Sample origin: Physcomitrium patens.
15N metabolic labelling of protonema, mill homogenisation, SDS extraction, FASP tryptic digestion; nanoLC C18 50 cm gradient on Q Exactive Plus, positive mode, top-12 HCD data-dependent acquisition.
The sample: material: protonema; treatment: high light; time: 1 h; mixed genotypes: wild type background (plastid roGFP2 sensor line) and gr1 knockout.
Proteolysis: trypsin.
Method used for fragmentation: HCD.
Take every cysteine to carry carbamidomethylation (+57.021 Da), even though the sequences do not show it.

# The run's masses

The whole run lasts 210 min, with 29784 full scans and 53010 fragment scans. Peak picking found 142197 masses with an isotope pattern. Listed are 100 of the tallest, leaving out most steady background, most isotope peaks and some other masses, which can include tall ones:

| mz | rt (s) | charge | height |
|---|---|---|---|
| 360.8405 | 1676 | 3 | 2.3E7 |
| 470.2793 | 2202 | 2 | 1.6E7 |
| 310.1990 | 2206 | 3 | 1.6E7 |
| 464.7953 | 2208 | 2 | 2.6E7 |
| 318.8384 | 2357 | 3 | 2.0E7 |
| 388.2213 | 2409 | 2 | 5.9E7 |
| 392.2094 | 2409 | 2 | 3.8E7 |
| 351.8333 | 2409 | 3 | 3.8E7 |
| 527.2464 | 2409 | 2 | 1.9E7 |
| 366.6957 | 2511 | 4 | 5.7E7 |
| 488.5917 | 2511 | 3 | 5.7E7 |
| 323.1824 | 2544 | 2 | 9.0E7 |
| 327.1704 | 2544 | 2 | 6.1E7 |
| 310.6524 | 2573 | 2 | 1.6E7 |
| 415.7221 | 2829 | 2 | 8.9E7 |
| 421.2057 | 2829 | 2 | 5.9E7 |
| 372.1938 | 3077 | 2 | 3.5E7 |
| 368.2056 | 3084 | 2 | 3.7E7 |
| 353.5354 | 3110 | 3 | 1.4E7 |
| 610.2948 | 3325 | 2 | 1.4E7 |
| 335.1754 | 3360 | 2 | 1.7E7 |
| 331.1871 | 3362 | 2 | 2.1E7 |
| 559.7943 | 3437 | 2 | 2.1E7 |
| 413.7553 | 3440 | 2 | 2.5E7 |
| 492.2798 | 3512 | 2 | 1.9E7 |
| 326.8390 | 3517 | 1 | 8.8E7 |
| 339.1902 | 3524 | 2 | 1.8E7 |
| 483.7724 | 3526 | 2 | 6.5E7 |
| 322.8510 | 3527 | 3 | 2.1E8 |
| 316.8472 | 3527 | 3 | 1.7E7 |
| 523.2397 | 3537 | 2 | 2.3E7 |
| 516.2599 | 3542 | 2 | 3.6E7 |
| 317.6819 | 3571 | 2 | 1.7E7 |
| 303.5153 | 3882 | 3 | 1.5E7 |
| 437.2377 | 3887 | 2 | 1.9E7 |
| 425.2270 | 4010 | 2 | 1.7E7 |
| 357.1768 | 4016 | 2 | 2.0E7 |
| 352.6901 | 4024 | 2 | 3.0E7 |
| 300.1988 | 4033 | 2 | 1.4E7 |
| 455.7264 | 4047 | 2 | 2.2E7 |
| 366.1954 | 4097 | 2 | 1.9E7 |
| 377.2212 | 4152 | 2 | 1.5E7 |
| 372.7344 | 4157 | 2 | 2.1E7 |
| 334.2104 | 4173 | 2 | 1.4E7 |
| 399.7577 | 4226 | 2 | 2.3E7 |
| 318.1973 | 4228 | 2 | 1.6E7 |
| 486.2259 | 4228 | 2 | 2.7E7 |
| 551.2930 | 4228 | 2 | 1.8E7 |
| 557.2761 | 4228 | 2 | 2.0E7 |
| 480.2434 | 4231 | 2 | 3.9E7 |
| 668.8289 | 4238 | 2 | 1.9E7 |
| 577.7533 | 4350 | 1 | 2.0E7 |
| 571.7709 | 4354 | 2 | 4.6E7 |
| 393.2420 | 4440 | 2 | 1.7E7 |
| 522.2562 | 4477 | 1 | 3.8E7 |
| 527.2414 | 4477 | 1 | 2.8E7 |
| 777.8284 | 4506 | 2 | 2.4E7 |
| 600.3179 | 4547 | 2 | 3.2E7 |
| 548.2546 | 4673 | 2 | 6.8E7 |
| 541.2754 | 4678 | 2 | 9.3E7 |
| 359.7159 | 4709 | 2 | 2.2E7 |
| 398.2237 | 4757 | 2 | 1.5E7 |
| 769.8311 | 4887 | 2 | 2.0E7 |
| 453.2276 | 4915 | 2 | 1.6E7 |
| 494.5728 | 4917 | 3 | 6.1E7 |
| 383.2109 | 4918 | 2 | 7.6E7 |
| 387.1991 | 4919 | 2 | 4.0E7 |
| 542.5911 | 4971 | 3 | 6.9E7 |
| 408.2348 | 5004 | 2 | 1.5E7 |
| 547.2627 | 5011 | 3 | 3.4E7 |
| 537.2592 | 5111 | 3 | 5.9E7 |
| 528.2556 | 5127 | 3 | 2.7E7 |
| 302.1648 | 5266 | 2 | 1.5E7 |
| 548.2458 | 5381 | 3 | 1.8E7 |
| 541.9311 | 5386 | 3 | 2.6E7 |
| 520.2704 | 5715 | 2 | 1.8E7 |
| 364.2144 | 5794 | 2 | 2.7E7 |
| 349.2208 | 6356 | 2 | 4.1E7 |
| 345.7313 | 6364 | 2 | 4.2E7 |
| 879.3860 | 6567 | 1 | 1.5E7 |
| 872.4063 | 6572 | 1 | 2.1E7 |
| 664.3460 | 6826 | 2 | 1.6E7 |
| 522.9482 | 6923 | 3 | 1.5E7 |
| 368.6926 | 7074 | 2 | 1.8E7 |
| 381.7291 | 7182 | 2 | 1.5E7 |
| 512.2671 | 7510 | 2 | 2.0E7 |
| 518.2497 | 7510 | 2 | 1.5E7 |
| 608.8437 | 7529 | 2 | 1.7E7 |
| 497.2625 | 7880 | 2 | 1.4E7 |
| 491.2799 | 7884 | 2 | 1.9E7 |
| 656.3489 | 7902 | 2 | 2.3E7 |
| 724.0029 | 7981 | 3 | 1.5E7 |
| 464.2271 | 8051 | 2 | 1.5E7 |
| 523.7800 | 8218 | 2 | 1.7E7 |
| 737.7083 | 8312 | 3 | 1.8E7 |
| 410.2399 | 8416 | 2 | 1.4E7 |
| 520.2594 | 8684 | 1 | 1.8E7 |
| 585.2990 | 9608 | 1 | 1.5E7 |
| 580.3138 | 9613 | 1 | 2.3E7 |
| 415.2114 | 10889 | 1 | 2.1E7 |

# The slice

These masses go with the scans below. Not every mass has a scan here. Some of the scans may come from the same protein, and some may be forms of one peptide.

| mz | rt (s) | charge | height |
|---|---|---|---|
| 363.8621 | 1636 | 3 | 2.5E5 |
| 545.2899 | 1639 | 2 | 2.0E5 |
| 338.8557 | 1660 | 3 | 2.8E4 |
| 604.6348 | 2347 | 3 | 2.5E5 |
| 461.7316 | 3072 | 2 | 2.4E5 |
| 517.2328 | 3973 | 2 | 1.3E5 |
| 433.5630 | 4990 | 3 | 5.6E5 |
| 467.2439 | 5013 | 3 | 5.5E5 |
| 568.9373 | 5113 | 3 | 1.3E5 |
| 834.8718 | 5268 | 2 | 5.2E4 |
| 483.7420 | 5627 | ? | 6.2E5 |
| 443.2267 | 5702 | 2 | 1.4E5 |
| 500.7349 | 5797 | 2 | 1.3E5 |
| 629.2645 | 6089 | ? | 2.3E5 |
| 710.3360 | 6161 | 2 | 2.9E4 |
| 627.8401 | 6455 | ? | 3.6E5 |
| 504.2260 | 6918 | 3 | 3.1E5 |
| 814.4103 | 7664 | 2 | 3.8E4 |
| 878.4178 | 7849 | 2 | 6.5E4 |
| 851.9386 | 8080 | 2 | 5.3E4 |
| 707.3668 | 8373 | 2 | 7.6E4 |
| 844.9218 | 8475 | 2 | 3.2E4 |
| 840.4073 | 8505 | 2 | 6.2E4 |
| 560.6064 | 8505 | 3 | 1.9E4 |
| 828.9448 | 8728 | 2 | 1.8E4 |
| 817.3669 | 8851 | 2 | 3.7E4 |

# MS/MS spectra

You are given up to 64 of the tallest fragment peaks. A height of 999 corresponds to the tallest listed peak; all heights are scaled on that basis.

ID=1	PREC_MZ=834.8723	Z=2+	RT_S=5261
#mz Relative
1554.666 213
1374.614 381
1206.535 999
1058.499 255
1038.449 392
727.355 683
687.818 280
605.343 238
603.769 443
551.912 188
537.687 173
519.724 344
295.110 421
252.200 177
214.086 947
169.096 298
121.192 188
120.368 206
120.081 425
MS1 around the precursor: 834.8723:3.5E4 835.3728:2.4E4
Top candidate: FM(ox)PAPAPTGGDGYSER [toss-up, 60%] or none of these [toss-up, 40%]
Ion assignments:
ion	m/z
y12	1206.535
y12^2+	603.769
Imm-F	120.081
b2	295.110
y10	1038.449
y14	1374.614
y10^2+	519.724
int(PA)	169.096
y14^2+	687.818

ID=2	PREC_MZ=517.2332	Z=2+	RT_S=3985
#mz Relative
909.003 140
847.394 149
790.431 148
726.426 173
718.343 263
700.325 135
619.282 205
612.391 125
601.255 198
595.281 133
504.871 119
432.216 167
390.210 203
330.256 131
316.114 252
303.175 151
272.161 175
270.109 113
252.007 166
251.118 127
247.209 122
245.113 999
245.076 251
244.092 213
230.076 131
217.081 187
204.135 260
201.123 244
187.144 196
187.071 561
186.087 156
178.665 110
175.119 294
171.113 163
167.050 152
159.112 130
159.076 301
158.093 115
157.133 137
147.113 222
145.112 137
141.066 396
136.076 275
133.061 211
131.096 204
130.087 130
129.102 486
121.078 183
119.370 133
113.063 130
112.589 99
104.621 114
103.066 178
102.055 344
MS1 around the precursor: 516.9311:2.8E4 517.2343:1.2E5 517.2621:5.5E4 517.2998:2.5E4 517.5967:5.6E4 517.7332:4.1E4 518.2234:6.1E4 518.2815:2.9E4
Top candidate: ADEVDNWGK [near certain, 99%]
Ion assignments:
ion	m/z
b2	187.071
y1-H2O	129.102
Imm-E	102.055
a2	159.076
y6	718.343
y2	204.135
b3	316.114
y1	147.113
y5	619.282
y3	390.210
y7	847.394
y1-NH3	130.087

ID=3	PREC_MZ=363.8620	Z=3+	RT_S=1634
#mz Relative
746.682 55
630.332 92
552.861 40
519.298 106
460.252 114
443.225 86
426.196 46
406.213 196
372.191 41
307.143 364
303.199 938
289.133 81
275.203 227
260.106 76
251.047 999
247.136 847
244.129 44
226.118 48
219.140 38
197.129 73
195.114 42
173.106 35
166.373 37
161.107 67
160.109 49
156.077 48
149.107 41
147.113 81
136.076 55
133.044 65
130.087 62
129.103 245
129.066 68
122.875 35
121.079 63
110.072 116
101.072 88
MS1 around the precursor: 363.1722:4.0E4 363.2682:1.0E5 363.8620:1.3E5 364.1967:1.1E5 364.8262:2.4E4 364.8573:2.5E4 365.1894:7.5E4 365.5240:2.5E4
Top candidate: KDQAQIVCK [near certain, 99%]
Ion assignments:
ion	m/z
y2	307.143
y1-H2O	129.103
y3	406.213
y4	519.298
y5-NH3	630.332
Imm-Q	101.072
b4	443.225
y1	147.113
y2-H2O	289.133
Imm-C(cam)	133.044
y1-NH3	130.087
b2-H2O	226.118
b4-NH3	426.196
b2	244.129
b3	372.191

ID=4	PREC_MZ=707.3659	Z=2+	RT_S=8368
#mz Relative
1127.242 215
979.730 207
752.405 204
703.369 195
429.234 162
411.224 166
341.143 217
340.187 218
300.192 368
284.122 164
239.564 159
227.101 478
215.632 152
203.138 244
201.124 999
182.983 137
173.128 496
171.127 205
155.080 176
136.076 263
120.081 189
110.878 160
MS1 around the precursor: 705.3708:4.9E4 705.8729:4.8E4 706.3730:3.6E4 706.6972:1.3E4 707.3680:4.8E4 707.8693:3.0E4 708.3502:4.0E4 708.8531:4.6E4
Top candidate: TVVLADGSGAGGPELA [very likely, 90%]
Ion assignments:
ion	m/z
b2	201.124
a2	173.128
int(PE)	227.101
b3	300.192
y2	203.138
int(PEL)	340.187
int(GGPE)	341.143
int(GP)	155.080
y4-H2O	411.224
int(GPE)	284.122
y4	429.234

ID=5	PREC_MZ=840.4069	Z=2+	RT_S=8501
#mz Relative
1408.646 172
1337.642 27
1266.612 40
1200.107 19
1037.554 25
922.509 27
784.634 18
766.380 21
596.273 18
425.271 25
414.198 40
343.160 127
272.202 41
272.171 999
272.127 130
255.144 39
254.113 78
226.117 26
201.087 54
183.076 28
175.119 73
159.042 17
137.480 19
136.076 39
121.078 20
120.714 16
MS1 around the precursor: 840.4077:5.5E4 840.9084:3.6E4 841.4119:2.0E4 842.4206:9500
Top candidate: (ac)-ASAAANDDFFLKDPR [near certain, 99%]
Ion assignments:
ion	m/z
y2	272.171
b13	1408.646
b3	272.127
b4	343.160
b3-H2O	254.113
y1	175.119
b2	201.087
b5	414.198
y10	1266.612
y2-NH3	255.144
b2-H2O	183.076
y11	1337.642
y7	922.509
y8	1037.554

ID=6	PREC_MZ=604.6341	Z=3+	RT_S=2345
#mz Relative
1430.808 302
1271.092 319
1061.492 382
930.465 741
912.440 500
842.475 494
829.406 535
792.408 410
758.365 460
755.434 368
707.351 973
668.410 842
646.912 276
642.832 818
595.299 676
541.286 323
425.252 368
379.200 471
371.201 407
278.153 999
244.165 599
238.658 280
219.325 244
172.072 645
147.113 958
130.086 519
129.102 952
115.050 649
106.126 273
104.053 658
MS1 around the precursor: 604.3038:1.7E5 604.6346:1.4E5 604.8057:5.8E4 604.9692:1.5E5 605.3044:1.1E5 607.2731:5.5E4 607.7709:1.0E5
Top candidate: GGGGGLEGEQQSSPAQKPK [near certain, 99%]
Ion assignments:
ion	m/z
y13^2+	707.351
y1	147.113
y1-H2O	129.102
y6	668.410
y12^2+	642.832
b2	115.050
b3	172.072
y2	244.165
y1-NH3	130.086
y8	842.475
y15^2+	792.408
int(PAQK)	425.252
y10-NH3^2+	541.286

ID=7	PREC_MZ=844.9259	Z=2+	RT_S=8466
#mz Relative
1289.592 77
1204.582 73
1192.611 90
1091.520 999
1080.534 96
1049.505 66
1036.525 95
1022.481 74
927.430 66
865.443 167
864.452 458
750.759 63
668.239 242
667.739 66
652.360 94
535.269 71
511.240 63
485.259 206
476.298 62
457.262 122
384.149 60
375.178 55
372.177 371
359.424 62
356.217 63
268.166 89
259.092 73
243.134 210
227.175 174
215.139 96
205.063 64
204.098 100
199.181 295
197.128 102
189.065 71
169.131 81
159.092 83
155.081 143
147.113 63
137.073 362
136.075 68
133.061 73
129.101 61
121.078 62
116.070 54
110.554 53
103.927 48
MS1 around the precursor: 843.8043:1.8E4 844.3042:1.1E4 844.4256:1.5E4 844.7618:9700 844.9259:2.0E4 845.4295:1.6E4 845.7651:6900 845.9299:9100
Top candidate: IEELLPTGSVDQMTR [very likely, 90%]
Ion assignments:
ion	m/z
y10	1091.520
b3	372.177
b2	243.134
b4	485.259
a4	457.262
a2	215.139
y11	1204.582
y4	535.269
int(ELL)	356.217

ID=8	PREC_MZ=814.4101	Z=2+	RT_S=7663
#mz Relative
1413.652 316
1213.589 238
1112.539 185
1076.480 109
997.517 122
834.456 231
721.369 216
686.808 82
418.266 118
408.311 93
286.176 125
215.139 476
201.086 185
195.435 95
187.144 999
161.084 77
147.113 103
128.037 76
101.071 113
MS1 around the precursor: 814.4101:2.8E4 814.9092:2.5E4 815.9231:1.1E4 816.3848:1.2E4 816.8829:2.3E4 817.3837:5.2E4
Top candidate: TIAETDYLTSDTGIK [near certain, 99%]
Ion assignments:
ion	m/z
a2	187.144
b2	215.139
y13	1413.652
y11	1213.589
y8	834.456
y7	721.369
int(AE)	201.086
y10	1112.539
b3	286.176
y9	997.517
y4	418.266
y1	147.113

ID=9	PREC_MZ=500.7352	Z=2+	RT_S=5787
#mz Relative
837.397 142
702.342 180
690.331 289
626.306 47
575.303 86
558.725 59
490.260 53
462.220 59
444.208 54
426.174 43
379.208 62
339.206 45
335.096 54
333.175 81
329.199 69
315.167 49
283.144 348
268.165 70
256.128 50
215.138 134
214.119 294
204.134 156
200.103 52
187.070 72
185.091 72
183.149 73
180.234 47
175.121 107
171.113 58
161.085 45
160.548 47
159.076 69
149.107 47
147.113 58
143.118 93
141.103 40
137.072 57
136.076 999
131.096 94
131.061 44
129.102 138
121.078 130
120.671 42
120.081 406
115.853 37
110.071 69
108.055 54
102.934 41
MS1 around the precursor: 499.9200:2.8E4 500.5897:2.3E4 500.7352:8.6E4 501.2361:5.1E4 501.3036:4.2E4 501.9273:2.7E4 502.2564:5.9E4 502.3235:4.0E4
Top candidate: YFDIEEGK [near certain, 99%]
Ion assignments:
ion	m/z
Imm-Y	136.076
Imm-F	120.081
a2	283.144
y6	690.331
y2	204.134
y7	837.397
y1-H2O	129.102
y5	575.303
y3	333.175
int(EG)	187.070
int(EG-CO)	159.076
y4	462.220
y1	147.113
y4-H2O	444.208
y3-H2O	315.167

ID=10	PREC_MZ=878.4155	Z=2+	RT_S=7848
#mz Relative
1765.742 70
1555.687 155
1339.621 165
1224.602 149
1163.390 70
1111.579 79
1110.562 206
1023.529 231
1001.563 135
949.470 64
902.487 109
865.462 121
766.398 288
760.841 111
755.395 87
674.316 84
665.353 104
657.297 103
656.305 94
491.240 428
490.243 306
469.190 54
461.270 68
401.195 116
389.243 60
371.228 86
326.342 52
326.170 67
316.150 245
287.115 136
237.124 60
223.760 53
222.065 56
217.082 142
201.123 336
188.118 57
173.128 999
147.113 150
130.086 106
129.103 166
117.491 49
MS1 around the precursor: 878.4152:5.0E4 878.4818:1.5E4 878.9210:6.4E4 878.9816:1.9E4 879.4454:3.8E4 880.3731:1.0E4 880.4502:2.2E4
Top candidate: SIDTDNSGTVTFEELK [near certain, 99%]
Ion assignments:
ion	m/z
a2	173.128
b2	201.123
y6	766.398
b3	316.150
y9	1023.529
y10	1110.562
y1-H2O	129.103
y12	1339.621
y14	1555.687
y1	147.113
y11	1224.602
int(DT)	217.082
y7	865.462
y1-NH3	130.086
y5	665.353
y3-H2O	371.228
y8-NH3	949.470
y3	389.243
Probable co-eluting peptide: KDSPLDVVVINDTGGVK/2 at m/z 878.48, with y5 461.270, b7 755.395, y9 902.487, y10 1001.563

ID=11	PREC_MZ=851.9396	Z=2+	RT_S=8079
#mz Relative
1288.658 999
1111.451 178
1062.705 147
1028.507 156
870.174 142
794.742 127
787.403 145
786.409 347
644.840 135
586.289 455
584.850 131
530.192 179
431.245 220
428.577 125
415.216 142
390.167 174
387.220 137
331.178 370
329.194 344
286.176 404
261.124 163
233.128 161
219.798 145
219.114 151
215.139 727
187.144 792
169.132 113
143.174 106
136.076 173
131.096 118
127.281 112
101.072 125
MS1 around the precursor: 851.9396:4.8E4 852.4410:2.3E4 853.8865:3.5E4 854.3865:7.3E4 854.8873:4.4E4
Top candidate: TIAEPYELTVGAEPGR [very likely, 90%]
Ion assignments:
ion	m/z
y12	1288.658
a2	187.144
b2	215.139
y6	586.289
b3	286.176
y8	786.409
y3	329.194
int(EPY)	390.167
Imm-Y	136.076
int(PY)	261.124
int(PY-CO)	233.128
b4	415.216
y12^2+	644.840

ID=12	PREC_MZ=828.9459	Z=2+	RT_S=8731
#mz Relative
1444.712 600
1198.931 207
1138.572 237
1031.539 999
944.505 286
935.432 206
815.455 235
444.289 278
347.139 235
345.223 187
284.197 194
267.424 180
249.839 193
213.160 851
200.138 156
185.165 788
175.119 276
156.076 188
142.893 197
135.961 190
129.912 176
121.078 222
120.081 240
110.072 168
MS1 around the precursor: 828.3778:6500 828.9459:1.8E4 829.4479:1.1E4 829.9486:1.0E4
Top candidate: VIADNLSEEEIVGLR [near certain, 99%]
Ion assignments:
ion	m/z
y9	1031.539
b2	213.160
a2	185.165
y13	1444.712
y8	944.505
y4	444.289
y1	175.119
y7	815.455
b3	284.197
y3	345.223

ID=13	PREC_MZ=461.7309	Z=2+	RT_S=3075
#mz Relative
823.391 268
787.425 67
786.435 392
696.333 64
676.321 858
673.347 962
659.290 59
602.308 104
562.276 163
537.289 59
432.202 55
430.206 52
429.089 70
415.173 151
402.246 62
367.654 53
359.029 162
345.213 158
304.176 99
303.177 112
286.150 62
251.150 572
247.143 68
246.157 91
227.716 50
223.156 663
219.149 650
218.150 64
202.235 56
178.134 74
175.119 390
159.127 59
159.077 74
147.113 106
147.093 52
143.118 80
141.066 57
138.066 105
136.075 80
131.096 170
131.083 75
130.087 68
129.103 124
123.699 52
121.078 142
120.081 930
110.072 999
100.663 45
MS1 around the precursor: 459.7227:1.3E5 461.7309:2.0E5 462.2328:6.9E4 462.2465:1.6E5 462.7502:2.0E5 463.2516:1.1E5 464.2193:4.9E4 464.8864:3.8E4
Top candidate: VFNCVQR [near certain, 98%]
Ion assignments:
ion	m/z
Imm-F	120.081
y5	676.321
a2	219.149
y1	175.119
y6	823.391
y4	562.276
y2	303.177
b2	247.143
y3	402.246
y2-NH3	286.150
y5-NH3	659.290
Probable co-eluting peptide: HLAGLPCR/2 at m/z 462.25, with b2 251.150, y3 432.202, y5 602.308, y6 673.347, y7 786.435

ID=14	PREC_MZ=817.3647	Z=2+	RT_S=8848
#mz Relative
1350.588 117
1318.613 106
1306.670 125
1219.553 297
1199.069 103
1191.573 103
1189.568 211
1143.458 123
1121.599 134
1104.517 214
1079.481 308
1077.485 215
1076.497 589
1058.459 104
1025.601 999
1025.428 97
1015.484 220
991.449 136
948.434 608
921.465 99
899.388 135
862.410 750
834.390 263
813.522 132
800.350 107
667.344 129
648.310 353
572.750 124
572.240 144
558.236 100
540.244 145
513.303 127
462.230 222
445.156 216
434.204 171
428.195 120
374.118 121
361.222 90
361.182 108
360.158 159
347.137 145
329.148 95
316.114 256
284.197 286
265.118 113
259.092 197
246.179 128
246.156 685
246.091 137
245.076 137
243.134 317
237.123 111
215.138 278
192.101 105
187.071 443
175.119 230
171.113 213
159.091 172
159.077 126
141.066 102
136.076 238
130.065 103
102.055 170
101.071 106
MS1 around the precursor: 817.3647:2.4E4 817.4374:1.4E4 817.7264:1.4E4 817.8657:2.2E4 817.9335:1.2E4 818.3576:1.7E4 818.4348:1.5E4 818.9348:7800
Top candidate: ADEELQNWWTDAR [near certain, 99%]
Ion assignments:
ion	m/z
y2	246.156
y7	948.434
y8	1076.497
b2	187.071
y5	648.310
y6	834.390
b3	316.114
y1	175.119
y4	462.230
b4	445.156
y9	1189.568
Imm-W	159.091
Imm-E	102.055
a2	159.077
int(DEE)	374.118
y3	361.182
y10	1318.613
Imm-Q	101.071
b5	558.236

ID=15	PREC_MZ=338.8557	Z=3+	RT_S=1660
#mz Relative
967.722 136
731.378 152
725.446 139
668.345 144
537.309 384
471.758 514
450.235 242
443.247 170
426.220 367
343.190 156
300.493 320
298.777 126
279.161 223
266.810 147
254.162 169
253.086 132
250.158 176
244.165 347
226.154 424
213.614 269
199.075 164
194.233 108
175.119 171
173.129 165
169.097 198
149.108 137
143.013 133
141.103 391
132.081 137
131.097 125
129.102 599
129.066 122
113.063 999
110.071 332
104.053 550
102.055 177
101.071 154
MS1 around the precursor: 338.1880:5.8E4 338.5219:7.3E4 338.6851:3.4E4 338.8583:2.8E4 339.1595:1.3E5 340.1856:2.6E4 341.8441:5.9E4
Top candidate: AGSIGEARPR isolated at M+1 [near certain, 99%]
Ion assignments:
ion	m/z
y9^2+	471.758
Imm-E	102.055
y4^2+	250.158
y1	175.119
y8^2+	443.247
y2-H2O	254.162
y6^2+	343.190
a2	101.071
y6-NH3	668.345
b2	129.066

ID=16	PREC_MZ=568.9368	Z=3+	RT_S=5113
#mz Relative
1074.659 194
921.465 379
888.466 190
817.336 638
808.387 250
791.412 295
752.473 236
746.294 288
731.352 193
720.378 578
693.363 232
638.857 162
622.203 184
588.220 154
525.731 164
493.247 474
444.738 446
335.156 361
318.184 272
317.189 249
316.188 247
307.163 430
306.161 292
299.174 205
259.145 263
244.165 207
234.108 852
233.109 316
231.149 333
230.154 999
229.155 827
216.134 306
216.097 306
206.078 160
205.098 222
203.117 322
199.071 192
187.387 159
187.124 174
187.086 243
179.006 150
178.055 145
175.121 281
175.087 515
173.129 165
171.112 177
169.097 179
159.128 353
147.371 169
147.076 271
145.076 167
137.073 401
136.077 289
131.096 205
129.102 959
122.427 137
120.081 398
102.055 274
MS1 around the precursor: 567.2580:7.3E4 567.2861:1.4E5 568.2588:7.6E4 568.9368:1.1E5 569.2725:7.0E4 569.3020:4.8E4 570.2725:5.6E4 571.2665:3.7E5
Top candidate: ERTDDEAPAGGLGGGFR [very likely, 90%]
Ion assignments:
ion	m/z
b7	817.336
y8	720.378
y5	493.247
y10^2+	444.738
Imm-F	120.081
y9	791.412
b6	746.294
y1	175.121
a1	102.055
y10	888.466

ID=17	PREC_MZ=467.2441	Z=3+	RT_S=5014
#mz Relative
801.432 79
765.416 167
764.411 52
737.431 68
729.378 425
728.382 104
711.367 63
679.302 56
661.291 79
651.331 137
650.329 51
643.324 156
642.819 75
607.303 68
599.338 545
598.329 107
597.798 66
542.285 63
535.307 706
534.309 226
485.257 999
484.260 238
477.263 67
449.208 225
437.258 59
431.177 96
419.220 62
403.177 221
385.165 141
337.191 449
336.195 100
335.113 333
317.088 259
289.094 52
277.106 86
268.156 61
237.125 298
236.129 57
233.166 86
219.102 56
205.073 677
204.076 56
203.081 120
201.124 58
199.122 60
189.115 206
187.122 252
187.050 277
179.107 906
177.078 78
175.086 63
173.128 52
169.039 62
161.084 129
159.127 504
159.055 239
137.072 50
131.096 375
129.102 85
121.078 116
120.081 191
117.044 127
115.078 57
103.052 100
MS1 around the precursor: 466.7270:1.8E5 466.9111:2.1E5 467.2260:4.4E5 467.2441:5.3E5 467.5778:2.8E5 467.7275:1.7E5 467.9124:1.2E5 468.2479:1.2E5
Top candidate: no peptide assigned

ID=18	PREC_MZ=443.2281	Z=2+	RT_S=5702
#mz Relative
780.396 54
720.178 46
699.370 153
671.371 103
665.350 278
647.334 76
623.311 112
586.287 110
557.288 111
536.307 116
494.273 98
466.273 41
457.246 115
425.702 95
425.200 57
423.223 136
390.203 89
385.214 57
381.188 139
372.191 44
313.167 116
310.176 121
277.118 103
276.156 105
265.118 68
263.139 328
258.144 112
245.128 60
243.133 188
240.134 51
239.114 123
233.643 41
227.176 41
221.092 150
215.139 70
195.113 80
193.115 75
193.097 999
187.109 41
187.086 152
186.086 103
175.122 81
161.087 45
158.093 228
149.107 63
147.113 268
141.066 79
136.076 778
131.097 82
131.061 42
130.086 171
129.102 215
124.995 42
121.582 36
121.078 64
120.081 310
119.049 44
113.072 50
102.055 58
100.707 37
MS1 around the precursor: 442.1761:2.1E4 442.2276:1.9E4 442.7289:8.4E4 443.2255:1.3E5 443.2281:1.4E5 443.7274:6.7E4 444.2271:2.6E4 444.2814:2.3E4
Top candidate: NALEFYK isolated at M+1 [likely, 75%] or none of these [long shot, 25%]
Ion assignments:
ion	m/z
Imm-Y	136.076
Imm-F	120.081
y1	147.113
a2	158.093
y1-H2O	129.102
y1-NH3	130.086
y5	699.370
y2	310.176
y3	457.246
y4	586.287
b2	186.086
int(LEF)	390.203
Imm-E	102.055
int(LEF-H2O)	372.191

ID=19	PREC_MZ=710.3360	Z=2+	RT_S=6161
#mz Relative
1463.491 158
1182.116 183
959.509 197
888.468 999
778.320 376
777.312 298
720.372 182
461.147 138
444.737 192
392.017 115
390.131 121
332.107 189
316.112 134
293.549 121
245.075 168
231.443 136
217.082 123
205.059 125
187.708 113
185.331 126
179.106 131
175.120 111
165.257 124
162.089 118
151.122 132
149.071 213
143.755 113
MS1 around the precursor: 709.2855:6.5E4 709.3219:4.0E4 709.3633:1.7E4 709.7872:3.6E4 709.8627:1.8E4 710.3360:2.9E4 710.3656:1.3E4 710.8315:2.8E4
Relative to scan 16, this peptide measures about 285.13 Da lighter. Shared peaks include that scan's y1, y8, y10 and y10^2+.
Top candidate: TDDEAPAGGLGGGFR [very likely, 90%]
Ion assignments:
ion	m/z
y10	888.468
y11	959.509
y10^2+	444.737
b3	332.107
y8	720.372
int(DE)	245.075
b4	461.147
int(DEA)	316.112
b2	217.082
y1	175.120

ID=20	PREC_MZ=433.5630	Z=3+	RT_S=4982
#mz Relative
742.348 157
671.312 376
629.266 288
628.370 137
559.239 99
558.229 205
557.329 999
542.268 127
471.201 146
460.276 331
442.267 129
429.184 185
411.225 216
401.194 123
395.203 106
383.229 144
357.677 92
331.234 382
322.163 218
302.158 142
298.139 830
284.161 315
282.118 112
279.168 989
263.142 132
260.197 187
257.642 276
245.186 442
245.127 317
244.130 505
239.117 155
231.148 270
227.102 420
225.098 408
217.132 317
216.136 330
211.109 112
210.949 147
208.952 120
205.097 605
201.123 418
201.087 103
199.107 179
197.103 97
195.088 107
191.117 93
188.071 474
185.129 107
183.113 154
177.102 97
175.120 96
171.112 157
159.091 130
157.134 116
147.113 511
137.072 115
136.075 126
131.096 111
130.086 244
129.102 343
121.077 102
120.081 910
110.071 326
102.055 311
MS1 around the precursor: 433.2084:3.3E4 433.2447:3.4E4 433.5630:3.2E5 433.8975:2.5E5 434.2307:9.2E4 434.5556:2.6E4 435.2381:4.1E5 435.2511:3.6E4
Top candidate: ISHGFEAPEALK [near certain, 99%]
Ion assignments:
ion	m/z
y5	557.329
y5^2+	279.168
Imm-F	120.081
int(EAP)	298.139
y1	147.113
b2	201.123
y3	331.234
b6	671.312
y1-H2O	129.102
y4	460.276
Imm-H	110.071
Imm-E	102.055
y1-NH3	130.086
int(PEAL)	411.225
y2	260.197
b7	742.348
b2-H2O	183.113
int(HGFE)	471.201
y6	628.370
y4-H2O	442.267
b5	542.268
int(SHG)	282.118
b4	395.203

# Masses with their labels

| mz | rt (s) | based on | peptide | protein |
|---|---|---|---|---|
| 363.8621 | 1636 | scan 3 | KDQAQIVCK | Uncharacterized protein (A0A2K1KTD0) |
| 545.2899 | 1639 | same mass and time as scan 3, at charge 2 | KDQAQIVCK | Uncharacterized protein (A0A2K1KTD0) |
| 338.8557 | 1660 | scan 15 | AGSIGEARPR isolated at M+1 | Uncharacterized protein (A0A7I4DEK9) |
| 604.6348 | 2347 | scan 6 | GGGGGLEGEQQSSPAQKPK | Uncharacterized protein (A0A7I4DEK9) |
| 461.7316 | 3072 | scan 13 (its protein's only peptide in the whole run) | VFNCVQR | Glutathione S-transferase 3, mitochondrial (A0A2K1JKY9) (rests on one peptide) |
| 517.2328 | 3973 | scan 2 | ADEVDNWGK | Uncharacterized protein (A0A7I4DEK9) |
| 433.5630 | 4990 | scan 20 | ISHGFEAPEALK | Serpin domain-containing protein (A0A2K1L3A3) |
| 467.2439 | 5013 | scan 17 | unknown | - |
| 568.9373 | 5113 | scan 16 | ERTDDEAPAGGLGGGFR | Uncharacterized protein (A0A7I4DEK9) |
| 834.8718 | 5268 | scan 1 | FM(ox)PAPAPTGGDGYSER (uncertain) | Uncharacterized protein (A0A7I4DEK9), if the peptide is right |
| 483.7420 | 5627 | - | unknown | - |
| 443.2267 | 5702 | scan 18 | NALEFYK isolated at M+1 (uncertain) | - |
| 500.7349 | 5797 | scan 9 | YFDIEEGK | peptidylprolyl isomerase (A0A2K1IDE4) |
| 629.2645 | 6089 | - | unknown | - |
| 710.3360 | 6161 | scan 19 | TDDEAPAGGLGGGFR | Uncharacterized protein (A0A7I4DEK9) |
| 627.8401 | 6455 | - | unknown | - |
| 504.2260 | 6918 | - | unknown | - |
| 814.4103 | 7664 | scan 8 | TIAETDYLTSDTGIK | peptidylprolyl isomerase (A0A2K1IDE4) |
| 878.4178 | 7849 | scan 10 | SIDTDNSGTVTFEELK | CPK1 |
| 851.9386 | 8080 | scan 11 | TIAEPYELTVGAEPGR | peptidylprolyl isomerase (A0A2K1IDE4) |
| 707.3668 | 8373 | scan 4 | TVVLADGSGAGGPELA | Serpin domain-containing protein (A0A2K1L3A3) |
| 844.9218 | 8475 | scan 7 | IEELLPTGSVDQMTR | Serpin domain-containing protein (A0A2K1L3A3) |
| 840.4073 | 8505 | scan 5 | (ac)-ASAAANDDFFLKDPR | Lipoxygenase-3 (A4ZFY8) |
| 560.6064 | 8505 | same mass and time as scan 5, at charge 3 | (ac)-ASAAANDDFFLKDPR | Lipoxygenase-3 (A4ZFY8) |
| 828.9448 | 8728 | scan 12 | VIADNLSEEEIVGLR | a variant or close relative of CPK1 |
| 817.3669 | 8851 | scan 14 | ADEELQNWWTDAR | Lipoxygenase-3 (A4ZFY8) |

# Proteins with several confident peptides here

- Scans 2, 6, 15, 16 and 19: 5 peptides of Uncharacterized protein (LOC112279795, A0A7I4DEK9). These scans cover residues 102-118, 282-290, 369-387 and 467-476 of its 514 residues. Scan 1 may belong here too.
- Scans 4, 7 and 20: 3 peptides of Serpin domain-containing protein (LOC112293975, A0A2K1L3A3). These scans cover residues 79-94, 151-165 and 283-294 of its 393 residues.
- Scans 5 and 14: 2 peptides of Lipoxygenase-3 (A4ZFY8). These scans cover residues 2-16 and 726-738 of its 920 residues.
- Scans 8, 9 and 11: 3 peptides of peptidylprolyl isomerase (PHYPA_029450, A0A2K1IDE4). These scans cover residues 162-184 and 221-236 of its 313 residues.
- Scans 10 and 12: 2 peptides of non-specific serine/threonine protein kinase (CPK1, A7X9K6) or of its close relatives.